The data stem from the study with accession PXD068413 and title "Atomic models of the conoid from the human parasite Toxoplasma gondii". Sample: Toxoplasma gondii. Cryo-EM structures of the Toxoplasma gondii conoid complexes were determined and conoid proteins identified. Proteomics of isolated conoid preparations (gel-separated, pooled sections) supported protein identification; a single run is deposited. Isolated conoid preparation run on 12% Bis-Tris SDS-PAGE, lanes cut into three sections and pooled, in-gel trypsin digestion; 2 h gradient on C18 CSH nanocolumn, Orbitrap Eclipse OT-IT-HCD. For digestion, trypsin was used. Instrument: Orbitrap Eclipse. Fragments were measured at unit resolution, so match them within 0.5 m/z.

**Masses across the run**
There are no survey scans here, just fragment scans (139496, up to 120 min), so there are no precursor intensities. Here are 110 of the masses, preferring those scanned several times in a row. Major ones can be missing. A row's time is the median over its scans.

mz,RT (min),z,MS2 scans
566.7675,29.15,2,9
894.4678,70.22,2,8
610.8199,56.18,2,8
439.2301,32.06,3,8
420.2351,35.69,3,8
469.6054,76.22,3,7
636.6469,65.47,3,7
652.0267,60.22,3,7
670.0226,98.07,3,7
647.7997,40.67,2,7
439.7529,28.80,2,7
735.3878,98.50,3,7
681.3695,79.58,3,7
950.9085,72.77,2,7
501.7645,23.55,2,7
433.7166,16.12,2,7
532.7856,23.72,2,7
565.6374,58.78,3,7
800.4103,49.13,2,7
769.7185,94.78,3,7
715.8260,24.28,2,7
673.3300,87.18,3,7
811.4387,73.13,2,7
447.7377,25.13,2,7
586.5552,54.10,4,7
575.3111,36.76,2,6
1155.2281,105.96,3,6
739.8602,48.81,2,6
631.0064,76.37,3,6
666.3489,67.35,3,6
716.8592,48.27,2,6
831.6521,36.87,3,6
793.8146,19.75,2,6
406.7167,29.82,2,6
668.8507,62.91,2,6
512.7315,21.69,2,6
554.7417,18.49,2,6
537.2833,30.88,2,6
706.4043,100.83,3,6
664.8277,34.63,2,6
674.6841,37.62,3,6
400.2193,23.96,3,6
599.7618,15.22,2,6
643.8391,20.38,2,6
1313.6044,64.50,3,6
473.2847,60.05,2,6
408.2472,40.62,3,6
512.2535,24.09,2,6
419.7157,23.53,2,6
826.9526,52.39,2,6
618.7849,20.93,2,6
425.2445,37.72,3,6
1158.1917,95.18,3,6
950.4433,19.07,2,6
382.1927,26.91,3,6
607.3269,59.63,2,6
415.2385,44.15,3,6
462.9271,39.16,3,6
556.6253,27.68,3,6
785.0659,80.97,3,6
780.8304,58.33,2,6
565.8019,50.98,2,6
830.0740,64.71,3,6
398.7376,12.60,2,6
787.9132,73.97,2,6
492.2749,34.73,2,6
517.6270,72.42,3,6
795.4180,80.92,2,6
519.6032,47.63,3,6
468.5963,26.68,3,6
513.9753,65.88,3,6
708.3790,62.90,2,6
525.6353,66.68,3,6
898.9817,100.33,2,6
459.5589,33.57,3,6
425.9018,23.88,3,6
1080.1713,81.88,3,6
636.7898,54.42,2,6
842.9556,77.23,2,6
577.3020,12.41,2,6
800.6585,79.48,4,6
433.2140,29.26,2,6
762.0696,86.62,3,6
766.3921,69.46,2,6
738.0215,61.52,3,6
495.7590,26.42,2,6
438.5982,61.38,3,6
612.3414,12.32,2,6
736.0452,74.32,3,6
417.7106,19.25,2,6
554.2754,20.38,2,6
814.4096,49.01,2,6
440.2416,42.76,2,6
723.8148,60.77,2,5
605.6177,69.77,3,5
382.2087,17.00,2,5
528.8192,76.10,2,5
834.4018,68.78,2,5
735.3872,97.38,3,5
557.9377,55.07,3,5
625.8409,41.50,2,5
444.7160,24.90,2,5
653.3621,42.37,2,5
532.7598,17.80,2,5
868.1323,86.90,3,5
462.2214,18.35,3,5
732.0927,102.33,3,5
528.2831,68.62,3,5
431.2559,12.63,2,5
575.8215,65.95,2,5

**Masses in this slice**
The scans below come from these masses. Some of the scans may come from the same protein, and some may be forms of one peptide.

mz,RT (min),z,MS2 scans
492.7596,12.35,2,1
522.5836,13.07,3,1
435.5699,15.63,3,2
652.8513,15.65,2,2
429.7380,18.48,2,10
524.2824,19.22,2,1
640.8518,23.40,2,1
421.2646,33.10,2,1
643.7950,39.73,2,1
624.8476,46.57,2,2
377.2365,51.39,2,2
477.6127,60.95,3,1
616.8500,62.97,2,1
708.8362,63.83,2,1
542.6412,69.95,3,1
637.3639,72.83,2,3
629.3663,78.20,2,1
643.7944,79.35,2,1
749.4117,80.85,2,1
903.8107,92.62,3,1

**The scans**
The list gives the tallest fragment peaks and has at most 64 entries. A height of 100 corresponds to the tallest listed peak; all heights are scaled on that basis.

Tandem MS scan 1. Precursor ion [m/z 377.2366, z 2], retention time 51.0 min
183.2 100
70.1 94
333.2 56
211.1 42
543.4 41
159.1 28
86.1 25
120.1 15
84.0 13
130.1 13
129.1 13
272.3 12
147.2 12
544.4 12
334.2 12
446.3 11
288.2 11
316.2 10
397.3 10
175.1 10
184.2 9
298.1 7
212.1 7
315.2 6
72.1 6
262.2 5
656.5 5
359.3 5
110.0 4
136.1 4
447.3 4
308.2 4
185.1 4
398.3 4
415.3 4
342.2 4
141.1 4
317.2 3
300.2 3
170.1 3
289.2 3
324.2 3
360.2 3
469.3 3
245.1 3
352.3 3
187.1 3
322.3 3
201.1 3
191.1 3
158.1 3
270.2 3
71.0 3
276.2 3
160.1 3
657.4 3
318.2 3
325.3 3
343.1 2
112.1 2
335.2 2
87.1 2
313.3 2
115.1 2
Best hit: no peptide assigned

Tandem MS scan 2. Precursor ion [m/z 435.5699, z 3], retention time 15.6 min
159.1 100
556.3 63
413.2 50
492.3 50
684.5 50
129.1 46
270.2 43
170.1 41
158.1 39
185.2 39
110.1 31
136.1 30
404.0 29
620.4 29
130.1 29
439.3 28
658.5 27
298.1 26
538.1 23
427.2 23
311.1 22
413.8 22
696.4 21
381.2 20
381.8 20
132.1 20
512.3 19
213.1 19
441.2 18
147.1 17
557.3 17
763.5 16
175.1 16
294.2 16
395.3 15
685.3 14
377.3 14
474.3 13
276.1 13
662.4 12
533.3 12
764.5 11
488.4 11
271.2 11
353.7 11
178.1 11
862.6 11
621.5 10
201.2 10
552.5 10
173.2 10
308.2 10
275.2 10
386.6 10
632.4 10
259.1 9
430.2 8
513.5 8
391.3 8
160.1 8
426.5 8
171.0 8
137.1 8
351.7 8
Best hit: LVETVTEEKEK (90%)
Protein: Pyrroline-5-carboxylate reductase (TGME49_271610, S8EYL8)
Fragment ions:
- 147.1: y1
- 276.1: y2
- 533.3: y4
- 662.4: y5
- 763.5: y6
- 862.6: y7
- 213.1: b2
- 129.1: y1-18
- 259.1: y2-17
- 185.2: a2

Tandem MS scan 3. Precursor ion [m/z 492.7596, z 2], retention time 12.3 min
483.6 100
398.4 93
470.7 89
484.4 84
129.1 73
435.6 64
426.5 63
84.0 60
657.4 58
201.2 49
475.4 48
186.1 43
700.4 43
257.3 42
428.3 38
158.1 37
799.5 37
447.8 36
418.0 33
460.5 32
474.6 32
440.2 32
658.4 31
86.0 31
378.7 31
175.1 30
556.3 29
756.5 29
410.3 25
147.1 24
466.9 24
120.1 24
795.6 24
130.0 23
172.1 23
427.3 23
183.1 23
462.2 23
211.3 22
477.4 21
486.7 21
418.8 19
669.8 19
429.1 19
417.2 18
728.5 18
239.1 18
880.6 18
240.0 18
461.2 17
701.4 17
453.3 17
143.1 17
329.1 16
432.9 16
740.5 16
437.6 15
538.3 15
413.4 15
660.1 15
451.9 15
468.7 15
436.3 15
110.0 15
Best hit: EVSLQSGHK (99%)
Protein: ACR, YggU family COG1872 domain-containing protein (TGME49_216275, A0A125YL61)
Fragment ions:
- 147.1: y1
- 428.3: y4
- 556.3: y5
- 756.5: y7
- 378.7: y7^2
- 129.1: y1-18
- 538.3: y5-18
- 201.2: a2
- 483.6: precursor-18^2
- 86.0: L/I immonium
- 110.0: H immonium

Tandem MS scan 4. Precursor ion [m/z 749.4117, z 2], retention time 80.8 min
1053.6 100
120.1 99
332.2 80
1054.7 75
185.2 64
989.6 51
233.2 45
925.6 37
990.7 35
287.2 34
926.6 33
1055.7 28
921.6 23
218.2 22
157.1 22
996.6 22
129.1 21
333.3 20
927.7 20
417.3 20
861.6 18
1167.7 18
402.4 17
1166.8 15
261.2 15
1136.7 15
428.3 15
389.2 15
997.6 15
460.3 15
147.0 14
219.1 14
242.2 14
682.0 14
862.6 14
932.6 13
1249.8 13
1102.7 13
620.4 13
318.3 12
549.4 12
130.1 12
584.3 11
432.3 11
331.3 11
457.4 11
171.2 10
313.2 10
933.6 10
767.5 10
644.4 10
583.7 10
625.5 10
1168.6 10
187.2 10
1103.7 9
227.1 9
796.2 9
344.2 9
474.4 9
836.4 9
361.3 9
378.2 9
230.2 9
Best hit: IAFIGAGTM(ox)AFALAK (99%)
Protein: Pyrroline-5-carboxylate reductase (TGME49_271610, S8EYL8)
Fragment ions:
- 218.2: y2
- 331.3: y3
- 402.4: y4
- 549.4: y5
- 620.4: y6
- 767.5: y7
- 925.6: y9
- 996.6: y10
- 1053.6: y11
- 1166.8: y12
- 185.2: b2
- 332.2: b3
- 1167.7: b12
- 129.1: y1-18
- 313.2: y3-18
- 417.3: a4
- 474.4: a5
- 921.6: a10
- 120.1: F immonium
- 997.6: y10 13C
- 1054.7: y11 13C
- 1168.6: b12 13C

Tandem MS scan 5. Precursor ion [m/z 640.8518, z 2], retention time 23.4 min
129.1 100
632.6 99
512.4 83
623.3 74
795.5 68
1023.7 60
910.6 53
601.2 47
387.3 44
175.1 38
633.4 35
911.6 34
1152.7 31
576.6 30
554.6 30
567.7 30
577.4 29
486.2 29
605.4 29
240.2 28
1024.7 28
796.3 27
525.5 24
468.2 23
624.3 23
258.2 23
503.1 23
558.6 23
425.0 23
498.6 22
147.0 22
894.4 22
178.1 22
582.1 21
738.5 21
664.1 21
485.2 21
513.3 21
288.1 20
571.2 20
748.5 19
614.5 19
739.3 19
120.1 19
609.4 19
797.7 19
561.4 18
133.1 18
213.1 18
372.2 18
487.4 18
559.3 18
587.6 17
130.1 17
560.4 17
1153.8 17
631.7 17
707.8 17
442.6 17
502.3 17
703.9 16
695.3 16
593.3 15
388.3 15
Best hit: unassigned

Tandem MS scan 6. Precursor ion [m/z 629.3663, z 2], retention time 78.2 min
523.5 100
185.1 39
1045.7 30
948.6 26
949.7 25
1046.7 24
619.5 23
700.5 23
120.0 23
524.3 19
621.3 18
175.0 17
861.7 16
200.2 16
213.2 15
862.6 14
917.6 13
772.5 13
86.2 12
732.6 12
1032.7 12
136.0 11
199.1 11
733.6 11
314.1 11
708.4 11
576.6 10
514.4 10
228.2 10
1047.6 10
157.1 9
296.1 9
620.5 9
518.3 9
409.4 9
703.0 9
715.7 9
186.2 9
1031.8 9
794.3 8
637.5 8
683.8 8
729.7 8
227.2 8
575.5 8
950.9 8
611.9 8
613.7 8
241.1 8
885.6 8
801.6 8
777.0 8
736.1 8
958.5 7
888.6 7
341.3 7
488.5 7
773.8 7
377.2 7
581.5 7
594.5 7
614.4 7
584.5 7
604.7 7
Best hit: VLPSEITMLVR (99%)
Protein: Pyrroline-5-carboxylate reductase (TGME49_271610, S8EYL8)
Fragment ions:
- 175.0: y1
- 518.3: y4
- 619.5: y5
- 732.6: y6
- 861.7: y7
- 948.6: y8
- 1045.7: y9
- 523.5: y9^2
- 213.2: b2
- 185.1: a2
- 86.2: L/I immonium
- 1046.7: y9 13C

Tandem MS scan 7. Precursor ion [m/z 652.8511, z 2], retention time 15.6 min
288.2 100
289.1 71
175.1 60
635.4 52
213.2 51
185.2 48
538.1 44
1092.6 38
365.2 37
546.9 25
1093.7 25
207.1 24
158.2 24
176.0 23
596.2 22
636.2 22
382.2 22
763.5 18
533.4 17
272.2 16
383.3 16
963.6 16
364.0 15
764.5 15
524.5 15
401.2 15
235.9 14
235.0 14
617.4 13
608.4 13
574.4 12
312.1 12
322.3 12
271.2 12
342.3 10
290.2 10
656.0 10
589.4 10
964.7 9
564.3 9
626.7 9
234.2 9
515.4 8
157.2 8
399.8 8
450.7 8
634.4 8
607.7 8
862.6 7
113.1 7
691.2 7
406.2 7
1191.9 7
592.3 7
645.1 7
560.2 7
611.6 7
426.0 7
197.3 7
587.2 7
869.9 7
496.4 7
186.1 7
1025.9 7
The same neutral mass as scan 2, in a different charge state and at about the same time. Shared peaks include scan 2's b2, y4, y6 and y7.
Best hit: LVETVTEEKEK (85%)
Protein: Pyrroline-5-carboxylate reductase (TGME49_271610, S8EYL8)
Fragment ions:
- 533.4: y4
- 763.5: y6
- 382.2: y6^2
- 862.6: y7
- 963.6: y8
- 1092.6: y9
- 546.9: y9^2
- 213.2: b2
- 342.3: b3
- 538.1: y9-18^2
- 185.2: a2
- 964.7: y8 13C
- 1093.7: y9 13C

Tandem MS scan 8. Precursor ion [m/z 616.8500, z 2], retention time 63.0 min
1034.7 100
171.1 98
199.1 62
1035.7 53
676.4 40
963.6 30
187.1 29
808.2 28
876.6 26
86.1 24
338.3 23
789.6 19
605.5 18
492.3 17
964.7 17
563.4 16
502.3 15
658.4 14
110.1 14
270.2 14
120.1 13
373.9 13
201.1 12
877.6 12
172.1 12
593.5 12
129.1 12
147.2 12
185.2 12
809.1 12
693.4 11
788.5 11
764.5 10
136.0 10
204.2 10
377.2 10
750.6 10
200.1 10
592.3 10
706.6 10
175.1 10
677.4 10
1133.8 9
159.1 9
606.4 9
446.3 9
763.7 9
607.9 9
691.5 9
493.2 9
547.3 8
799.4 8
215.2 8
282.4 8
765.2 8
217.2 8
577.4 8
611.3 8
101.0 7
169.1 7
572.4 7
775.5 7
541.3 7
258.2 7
Best hit: VVASSLAIDMVK (99%)
Protein: Pyrroline-5-carboxylate reductase (TGME49_271610, S8EYL8)
Fragment ions:
- 147.2: y1
- 377.2: y3
- 492.3: y4
- 605.5: y5
- 676.4: y6
- 789.6: y7
- 876.6: y8
- 963.6: y9
- 1034.7: y10
- 1133.8: y11
- 199.1: b2
- 270.2: b3
- 129.1: y1-18
- 658.4: y6-18
- 171.1: a2
- 607.9: precursor-18^2
- 86.1: L/I immonium
- 606.4: y5 13C
- 677.4: y6 13C
- 877.6: y8 13C
- 964.7: y9 13C
- 1035.7: y10 13C

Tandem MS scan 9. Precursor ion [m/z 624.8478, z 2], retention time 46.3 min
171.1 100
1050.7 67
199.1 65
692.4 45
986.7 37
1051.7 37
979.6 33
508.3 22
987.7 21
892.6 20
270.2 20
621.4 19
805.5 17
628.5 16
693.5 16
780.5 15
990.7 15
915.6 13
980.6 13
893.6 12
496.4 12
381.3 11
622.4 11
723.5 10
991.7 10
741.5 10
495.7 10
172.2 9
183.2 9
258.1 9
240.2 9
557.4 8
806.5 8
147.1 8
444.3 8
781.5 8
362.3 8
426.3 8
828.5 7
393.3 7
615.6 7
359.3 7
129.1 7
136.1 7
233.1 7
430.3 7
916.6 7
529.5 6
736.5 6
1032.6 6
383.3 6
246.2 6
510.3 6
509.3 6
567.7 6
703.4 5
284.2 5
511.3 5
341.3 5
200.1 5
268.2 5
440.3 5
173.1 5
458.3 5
Compared with scan 8, this peptide measures about 16.00 Da heavier. The peaks in common include scan 8's b2, b3 and y1. Moved by the same mass: scan 8's y3 to 393.3, y4 to 508.3, y5 to 621.4, y6 to 692.4, y7 to 805.5.
Best hit: VVASSLAIDM(ox)VK (99%)
Protein: Pyrroline-5-carboxylate reductase (TGME49_271610, S8EYL8)
Fragment ions:
- 147.1: y1
- 246.2: y2
- 393.3: y3
- 508.3: y4
- 621.4: y5
- 692.4: y6
- 805.5: y7
- 892.6: y8
- 979.6: y9
- 1050.7: y10
- 199.1: b2
- 270.2: b3
- 444.3: b5
- 557.4: b6
- 628.5: b7
- 741.5: b8
- 129.1: y1-18
- 1032.6: y10-18
- 426.3: b5-18
- 723.5: b8-18
- 171.1: a2
- 828.5: a9
- 509.3: y4 13C
- 693.5: y6 13C
- 806.5: y7 13C
- 893.6: y8 13C
- 980.6: y9 13C
- 1051.7: y10 13C

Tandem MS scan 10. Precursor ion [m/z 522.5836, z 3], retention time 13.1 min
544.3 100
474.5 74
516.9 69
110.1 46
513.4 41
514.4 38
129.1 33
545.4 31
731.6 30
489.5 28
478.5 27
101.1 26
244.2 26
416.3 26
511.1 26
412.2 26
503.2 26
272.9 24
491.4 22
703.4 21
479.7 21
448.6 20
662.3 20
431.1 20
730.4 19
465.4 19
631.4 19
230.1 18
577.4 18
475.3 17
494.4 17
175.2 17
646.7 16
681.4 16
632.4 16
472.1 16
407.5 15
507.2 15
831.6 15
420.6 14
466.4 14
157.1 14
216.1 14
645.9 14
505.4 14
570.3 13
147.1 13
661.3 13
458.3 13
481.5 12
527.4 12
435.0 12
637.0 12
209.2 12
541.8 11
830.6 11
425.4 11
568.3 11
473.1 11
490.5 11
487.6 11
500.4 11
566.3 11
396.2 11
Best hit: no reliable match

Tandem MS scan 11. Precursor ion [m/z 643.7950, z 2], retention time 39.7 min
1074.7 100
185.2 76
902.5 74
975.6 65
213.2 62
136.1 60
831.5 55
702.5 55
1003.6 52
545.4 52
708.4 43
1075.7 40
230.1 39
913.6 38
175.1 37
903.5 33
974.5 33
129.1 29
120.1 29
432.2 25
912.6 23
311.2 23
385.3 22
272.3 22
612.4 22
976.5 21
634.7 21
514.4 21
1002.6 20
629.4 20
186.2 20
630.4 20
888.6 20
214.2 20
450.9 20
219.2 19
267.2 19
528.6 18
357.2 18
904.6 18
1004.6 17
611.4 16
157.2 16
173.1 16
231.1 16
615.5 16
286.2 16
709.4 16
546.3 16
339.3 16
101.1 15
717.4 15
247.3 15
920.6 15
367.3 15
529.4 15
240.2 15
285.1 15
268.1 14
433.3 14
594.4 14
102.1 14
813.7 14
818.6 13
Best hit: VNANGEMDSPPR (99%)
Protein: AP2 domain transcription factor AP2VI-2 (AP2VI2, S8F4C7)
Fragment ions:
- 175.1: y1
- 272.3: y2
- 702.5: y6
- 831.5: y7
- 888.6: y8
- 1002.6: y9
- 594.4: y11^2
- 214.2: b2
- 285.1: b3
- 157.2: y1-18
- 267.2: b3-18

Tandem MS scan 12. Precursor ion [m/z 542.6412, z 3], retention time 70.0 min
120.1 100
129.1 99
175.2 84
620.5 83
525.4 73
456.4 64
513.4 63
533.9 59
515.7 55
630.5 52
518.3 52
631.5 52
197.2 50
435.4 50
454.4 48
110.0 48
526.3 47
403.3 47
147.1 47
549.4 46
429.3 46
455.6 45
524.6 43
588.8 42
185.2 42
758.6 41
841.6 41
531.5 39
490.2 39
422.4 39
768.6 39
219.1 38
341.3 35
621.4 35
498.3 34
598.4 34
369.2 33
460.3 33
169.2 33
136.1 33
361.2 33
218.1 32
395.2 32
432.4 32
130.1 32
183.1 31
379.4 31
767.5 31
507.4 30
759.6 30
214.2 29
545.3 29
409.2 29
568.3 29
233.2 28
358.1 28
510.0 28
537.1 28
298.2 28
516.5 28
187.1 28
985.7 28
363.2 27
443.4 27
Relative to scan 4, the neutral mass is about 128.09 Da heavier. Shared peaks include that scan's y2, y5, y6 and y7. Moved by the same mass: that scan's b3 to 460.3 (b4 here).
Best hit: KIAFIGAGTM(ox)AFALAK (99%)
Protein: Pyrroline-5-carboxylate reductase (TGME49_271610, S8EYL8)
Fragment ions:
- 147.1: y1
- 218.1: y2
- 549.4: y5
- 620.5: y6
- 767.5: y7
- 460.3: b4
- 630.5: b6
- 758.6: b8
- 443.4: b4-17
- 214.2: a2
- 537.1: precursor-18^3
- 120.1: F immonium
- 621.4: y6 13C

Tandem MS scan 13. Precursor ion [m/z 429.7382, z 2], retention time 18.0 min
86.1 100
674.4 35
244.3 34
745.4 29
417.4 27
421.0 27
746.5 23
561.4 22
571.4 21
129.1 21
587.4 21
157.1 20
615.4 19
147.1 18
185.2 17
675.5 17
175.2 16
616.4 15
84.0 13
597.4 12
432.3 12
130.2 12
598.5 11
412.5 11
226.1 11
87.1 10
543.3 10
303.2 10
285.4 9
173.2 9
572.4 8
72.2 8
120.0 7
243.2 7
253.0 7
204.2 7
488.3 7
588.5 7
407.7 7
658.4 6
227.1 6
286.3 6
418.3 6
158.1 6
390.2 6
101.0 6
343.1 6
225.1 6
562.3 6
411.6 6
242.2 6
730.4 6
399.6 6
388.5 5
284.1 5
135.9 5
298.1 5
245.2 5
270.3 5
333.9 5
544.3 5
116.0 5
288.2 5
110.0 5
Best hit: none found

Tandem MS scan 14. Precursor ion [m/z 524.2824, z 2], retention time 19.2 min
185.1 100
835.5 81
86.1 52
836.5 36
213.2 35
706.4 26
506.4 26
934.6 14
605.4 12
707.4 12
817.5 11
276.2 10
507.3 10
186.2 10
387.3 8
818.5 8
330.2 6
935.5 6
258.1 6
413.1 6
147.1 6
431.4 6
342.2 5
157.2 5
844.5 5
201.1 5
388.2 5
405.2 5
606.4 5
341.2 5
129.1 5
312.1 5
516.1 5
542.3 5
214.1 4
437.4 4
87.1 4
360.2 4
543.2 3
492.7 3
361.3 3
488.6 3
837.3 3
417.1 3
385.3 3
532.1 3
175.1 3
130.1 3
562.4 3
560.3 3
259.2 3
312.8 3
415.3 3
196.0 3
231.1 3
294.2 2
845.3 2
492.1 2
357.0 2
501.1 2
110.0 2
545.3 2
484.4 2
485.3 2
Against scan 7, this peptide measures about 257.14 Da lighter. Recurring here: that scan's b2. Moved by the same mass: that scan's y4 to 276.2 (y2 here), y6 to 506.4 (y4 here), y7 to 605.4 (y5 here), y8 to 706.4 (y6 here), y9 to 835.5 (y7 here).
Best hit: LVETVTEEK (99%)
Protein: Pyrroline-5-carboxylate reductase (TGME49_271610, S8EYL8)
Fragment ions:
- 147.1: y1
- 276.2: y2
- 405.2: y3
- 506.4: y4
- 605.4: y5
- 706.4: y6
- 835.5: y7
- 934.6: y8
- 213.2: b2
- 387.3: y3-18
- 817.5: y7-18
- 185.1: a2
- 507.3: y4 13C
- 606.4: y5 13C
- 707.4: y6 13C
- 836.5: y7 13C
- 935.5: y8 13C

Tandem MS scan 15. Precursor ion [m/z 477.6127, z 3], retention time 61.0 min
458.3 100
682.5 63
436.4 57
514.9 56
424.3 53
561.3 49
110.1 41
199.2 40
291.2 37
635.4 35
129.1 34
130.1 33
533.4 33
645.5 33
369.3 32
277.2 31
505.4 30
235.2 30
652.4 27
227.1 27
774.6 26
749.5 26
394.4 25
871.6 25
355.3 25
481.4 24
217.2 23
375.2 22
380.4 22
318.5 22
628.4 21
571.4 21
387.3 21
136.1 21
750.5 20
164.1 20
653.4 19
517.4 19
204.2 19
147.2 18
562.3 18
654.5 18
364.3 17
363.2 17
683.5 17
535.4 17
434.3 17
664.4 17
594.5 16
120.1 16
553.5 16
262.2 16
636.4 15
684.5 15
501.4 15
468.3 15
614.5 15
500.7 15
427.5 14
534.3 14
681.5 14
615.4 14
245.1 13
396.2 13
Best hit: RVLPSEITM(ox)LVR as its M+1 isotope (99%)
Protein: Pyrroline-5-carboxylate reductase (TGME49_271610, S8EYL8)
Fragment ions:
- 387.3: y3
- 635.4: y5
- 369.3: b3
- 553.5: b5
- 277.2: b5^2
- 682.5: b6
- 517.4: y4-17
- 535.4: b5-18
- 129.1: a1 or b2^2
- 628.4: b11^2 or y11-18^2
- 636.4: y5 13C
- 683.5: b6 13C

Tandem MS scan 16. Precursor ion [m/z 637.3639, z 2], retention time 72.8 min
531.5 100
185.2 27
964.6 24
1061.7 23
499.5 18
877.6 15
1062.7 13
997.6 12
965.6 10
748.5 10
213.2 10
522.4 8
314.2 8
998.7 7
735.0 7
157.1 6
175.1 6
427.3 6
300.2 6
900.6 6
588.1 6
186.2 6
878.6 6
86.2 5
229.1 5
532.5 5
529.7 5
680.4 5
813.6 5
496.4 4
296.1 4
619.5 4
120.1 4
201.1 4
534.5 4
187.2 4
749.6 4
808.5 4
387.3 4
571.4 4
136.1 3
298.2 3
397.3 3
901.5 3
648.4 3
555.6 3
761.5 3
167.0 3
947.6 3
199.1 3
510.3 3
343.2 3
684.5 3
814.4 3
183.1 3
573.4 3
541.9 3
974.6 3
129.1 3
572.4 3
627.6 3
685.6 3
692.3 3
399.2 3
Compared with scan 6, this peptide measures about 16.00 Da heavier. The peaks in common include scan 6's b2 and y1. Shifted by that mass: scan 6's y4 to 534.5, y6 to 748.5, y7 to 877.6, y8 to 964.6, y9 to 1061.7.
Best hit: VLPSEITM(ox)LVR (99%)
Protein: Pyrroline-5-carboxylate reductase (TGME49_271610, S8EYL8)
Fragment ions:
- 175.1: y1
- 387.3: y3
- 534.5: y4
- 748.5: y6
- 877.6: y7
- 964.6: y8
- 1061.7: y9
- 531.5: y9^2
- 213.2: b2
- 397.3: b4
- 157.1: y1-18
- 947.6: y8-17
- 522.4: y9-18^2
- 185.2: a2
- 86.2: L/I immonium
- 749.6: y6 13C
- 878.6: y7 13C
- 965.6: y8 13C
- 1062.7: y9 13C

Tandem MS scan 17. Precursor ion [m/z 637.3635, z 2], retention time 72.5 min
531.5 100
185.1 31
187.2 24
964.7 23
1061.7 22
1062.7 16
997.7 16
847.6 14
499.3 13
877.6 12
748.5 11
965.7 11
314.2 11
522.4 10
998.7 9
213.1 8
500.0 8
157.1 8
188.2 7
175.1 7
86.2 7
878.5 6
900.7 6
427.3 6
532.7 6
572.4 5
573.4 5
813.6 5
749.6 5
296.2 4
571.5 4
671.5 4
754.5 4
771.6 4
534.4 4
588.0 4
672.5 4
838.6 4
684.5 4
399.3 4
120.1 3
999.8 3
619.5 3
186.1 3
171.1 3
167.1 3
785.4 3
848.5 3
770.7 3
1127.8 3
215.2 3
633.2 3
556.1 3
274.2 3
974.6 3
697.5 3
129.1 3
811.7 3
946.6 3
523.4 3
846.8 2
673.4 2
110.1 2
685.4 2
The same precursor as scan 16 and at about the same time. The peaks in common include scan 16's b2, y1, y4, y6, y7, y8, y9 and y9^2.
Best hit: VLPSEITM(ox)LVR (99%)
Protein: Pyrroline-5-carboxylate reductase (TGME49_271610, S8EYL8)
Fragment ions:
- 175.1: y1
- 274.2: y2
- 534.4: y4
- 748.5: y6
- 877.6: y7
- 964.7: y8
- 1061.7: y9
- 531.5: y9^2
- 588.0: y10^2
- 213.1: b2
- 157.1: y1-18
- 946.6: y8-18
- 522.4: y9-18^2
- 185.1: a2
- 86.2: L/I immonium
- 749.6: y6 13C
- 878.5: y7 13C
- 965.7: y8 13C
- 1062.7: y9 13C

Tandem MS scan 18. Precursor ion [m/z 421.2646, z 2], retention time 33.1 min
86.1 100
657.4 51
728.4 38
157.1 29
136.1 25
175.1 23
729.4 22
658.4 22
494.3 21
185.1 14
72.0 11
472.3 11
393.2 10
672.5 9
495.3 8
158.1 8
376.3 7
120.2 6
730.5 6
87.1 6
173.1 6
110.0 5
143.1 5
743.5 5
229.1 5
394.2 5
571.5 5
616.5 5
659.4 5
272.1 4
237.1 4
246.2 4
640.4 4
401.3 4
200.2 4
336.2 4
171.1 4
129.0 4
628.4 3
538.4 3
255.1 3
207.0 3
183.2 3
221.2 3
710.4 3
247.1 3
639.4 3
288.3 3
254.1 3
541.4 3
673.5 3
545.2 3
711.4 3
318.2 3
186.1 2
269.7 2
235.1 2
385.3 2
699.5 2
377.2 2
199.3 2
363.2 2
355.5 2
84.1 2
Best hit: not identified

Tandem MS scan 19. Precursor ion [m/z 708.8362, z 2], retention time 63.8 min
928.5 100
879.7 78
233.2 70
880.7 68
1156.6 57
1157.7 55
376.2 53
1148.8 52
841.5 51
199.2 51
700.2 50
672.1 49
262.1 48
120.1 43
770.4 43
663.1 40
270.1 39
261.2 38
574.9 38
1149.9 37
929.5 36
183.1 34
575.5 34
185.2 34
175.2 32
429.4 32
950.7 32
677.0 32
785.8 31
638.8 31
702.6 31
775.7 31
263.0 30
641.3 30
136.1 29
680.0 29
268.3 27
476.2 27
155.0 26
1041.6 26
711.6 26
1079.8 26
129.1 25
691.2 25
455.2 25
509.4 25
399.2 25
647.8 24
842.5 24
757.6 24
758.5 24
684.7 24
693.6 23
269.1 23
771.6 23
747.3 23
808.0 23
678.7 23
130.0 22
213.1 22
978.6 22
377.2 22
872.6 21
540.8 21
Best hit: IFDLSAETYDSR (99%)
Protein: Methyltransferase domain-containing protein (TGME49_247920, S8G9K6)
Fragment ions:
- 175.2: y1
- 262.1: y2
- 377.2: y3
- 641.3: y5
- 770.4: y6
- 841.5: y7
- 928.5: y8
- 1041.6: y9
- 1156.6: y10
- 261.2: b2
- 376.2: b3
- 233.2: a2
- 700.2: precursor-18^2
- 120.1: F immonium
- 136.1: Y immonium
- 771.6: y6 13C
- 842.5: y7 13C
- 929.5: y8 13C

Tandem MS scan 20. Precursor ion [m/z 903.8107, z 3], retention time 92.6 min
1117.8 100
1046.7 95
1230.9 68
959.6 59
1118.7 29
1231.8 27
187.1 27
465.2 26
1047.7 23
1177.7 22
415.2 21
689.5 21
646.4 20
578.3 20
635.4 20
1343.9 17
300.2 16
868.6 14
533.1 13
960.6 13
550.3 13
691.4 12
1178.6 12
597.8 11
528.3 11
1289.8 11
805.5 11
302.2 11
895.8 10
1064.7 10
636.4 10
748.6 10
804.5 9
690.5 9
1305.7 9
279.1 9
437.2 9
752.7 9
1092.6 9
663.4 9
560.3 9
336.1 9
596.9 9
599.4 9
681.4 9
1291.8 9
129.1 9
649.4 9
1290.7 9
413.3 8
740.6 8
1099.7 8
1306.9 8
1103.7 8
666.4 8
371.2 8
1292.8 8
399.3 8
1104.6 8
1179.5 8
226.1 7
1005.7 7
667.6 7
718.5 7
Best hit: IGEVKPPFPVQVIQGDAADLPFEDK (99%)
Protein: Methyltransferase domain-containing protein (TGME49_247920, S8G9K6)
Fragment ions:
- 635.4: y5
- 748.6: y6
- 1005.7: y9
- 1177.7: y11
- 1305.7: y12
- 804.5: y22^3
- 300.2: b3
- 399.3: b4
- 868.6: b8
- 1064.7: b10
- 533.1: b10^2
- 596.9: b11^2
- 1291.8: b12
- 646.4: b12^2
- 129.1: y1-18
- 1046.7: b10-18
- 371.2: a4
- 636.4: y5 13C
- 1178.6: y11 13C
- 1292.8: b12 13C
- 1306.9: y12 13C

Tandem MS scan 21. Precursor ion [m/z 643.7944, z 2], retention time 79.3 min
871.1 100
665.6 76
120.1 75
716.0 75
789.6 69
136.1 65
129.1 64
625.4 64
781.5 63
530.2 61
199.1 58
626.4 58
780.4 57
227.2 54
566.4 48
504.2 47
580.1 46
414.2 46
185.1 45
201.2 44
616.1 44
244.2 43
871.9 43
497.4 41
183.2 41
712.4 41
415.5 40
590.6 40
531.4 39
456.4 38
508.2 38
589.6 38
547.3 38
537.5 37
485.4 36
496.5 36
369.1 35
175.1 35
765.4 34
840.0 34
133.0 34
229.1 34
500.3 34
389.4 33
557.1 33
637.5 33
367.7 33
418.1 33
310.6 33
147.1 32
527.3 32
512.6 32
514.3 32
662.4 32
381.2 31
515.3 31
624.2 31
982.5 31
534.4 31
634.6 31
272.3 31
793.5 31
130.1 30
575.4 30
Best hit: VNANGEMDSPPR (75%)
Protein: AP2 domain transcription factor AP2VI-2 (AP2VI2, S8F4C7), if the peptide is right
Fragment ions:
- 175.1: y1
- 272.3: y2
- 369.1: y3
- 456.4: y4 or b5
- 634.6: precursor-18^2

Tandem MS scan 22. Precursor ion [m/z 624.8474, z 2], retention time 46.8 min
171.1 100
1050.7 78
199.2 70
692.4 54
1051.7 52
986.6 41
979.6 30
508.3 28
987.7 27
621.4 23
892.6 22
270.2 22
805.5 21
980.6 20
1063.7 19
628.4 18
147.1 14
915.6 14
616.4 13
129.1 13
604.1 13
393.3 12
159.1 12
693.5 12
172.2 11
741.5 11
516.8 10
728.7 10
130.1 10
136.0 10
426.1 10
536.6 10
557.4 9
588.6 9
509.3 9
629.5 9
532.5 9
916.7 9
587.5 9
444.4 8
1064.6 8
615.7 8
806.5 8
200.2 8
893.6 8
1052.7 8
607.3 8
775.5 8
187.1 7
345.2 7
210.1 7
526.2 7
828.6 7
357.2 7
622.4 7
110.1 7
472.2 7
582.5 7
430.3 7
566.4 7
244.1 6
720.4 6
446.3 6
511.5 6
The same precursor as scan 9 and at about the same time. Shared peaks include that scan's y3, y4, y5, y6, y7, y8, y9 and y10.
Best hit: VVASSLAIDM(ox)VK (99%)
Protein: Pyrroline-5-carboxylate reductase (TGME49_271610, S8EYL8)
Fragment ions:
- 147.1: y1
- 393.3: y3
- 508.3: y4
- 621.4: y5
- 692.4: y6
- 805.5: y7
- 892.6: y8
- 979.6: y9
- 1050.7: y10
- 199.2: b2
- 270.2: b3
- 357.2: b4
- 444.4: b5
- 557.4: b6
- 628.4: b7
- 741.5: b8
- 129.1: y1-18
- 566.4: y11-18^2
- 171.1: a2
- 828.6: a9
- 509.3: y4 13C
- 622.4: y5 13C
- 629.5: b7 13C
- 693.5: y6 13C
- 806.5: y7 13C
- 893.6: y8 13C
- 980.6: y9 13C
- 1051.7: y10 13C

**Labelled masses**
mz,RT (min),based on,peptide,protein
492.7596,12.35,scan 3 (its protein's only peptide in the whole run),EVSLQSGHK,"ACR, YggU family COG1872 domain-containing protein (A0A125YL61) (rests on one peptide)"
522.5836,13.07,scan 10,not assigned,-
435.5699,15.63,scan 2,LVETVTEEKEK,Pyrroline-5-carboxylate reductase (S8EYL8)
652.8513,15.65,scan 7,LVETVTEEKEK,Pyrroline-5-carboxylate reductase (S8EYL8)
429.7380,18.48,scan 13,not assigned,-
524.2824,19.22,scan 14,LVETVTEEK,Pyrroline-5-carboxylate reductase (S8EYL8)
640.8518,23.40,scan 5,not assigned,-
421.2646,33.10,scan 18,not assigned,-
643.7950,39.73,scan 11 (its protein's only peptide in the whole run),VNANGEMDSPPR,AP2VI2 (rests on one peptide)
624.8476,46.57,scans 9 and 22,VVASSLAIDM(ox)VK,Pyrroline-5-carboxylate reductase (S8EYL8)
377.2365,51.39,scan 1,not assigned,-
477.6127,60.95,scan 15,RVLPSEITM(ox)LVR as its M+1 isotope,Pyrroline-5-carboxylate reductase (S8EYL8)
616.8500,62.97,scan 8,VVASSLAIDMVK,Pyrroline-5-carboxylate reductase (S8EYL8)
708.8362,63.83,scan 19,IFDLSAETYDSR,Methyltransferase domain-containing protein (S8G9K6)
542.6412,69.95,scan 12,KIAFIGAGTM(ox)AFALAK,Pyrroline-5-carboxylate reductase (S8EYL8)
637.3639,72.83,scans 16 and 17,VLPSEITM(ox)LVR,Pyrroline-5-carboxylate reductase (S8EYL8)
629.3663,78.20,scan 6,VLPSEITMLVR,Pyrroline-5-carboxylate reductase (S8EYL8)
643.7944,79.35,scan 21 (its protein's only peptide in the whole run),VNANGEMDSPPR (uncertain),"AP2VI2, if the peptide is right (rests on one peptide)"
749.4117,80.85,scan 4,IAFIGAGTM(ox)AFALAK,Pyrroline-5-carboxylate reductase (S8EYL8)
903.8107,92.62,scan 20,IGEVKPPFPVQVIQGDAADLPFEDK,Methyltransferase domain-containing protein (S8G9K6)

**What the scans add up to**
- Scans 2, 4, 6, 7, 8, 9, 12, 14, 15, 16, 17 and 22: 7 peptides of Pyrroline-5-carboxylate reductase (TGME49_271610, S8EYL8). These scans cover residues 97-112, 119-130, 197-207 and 301-312 of its 375 residues.
- Scans 19 and 20: 2 peptides of Methyltransferase domain-containing protein (TGME49_247920, S8G9K6). These scans cover residues 41-52 and 117-141 of its 282 residues.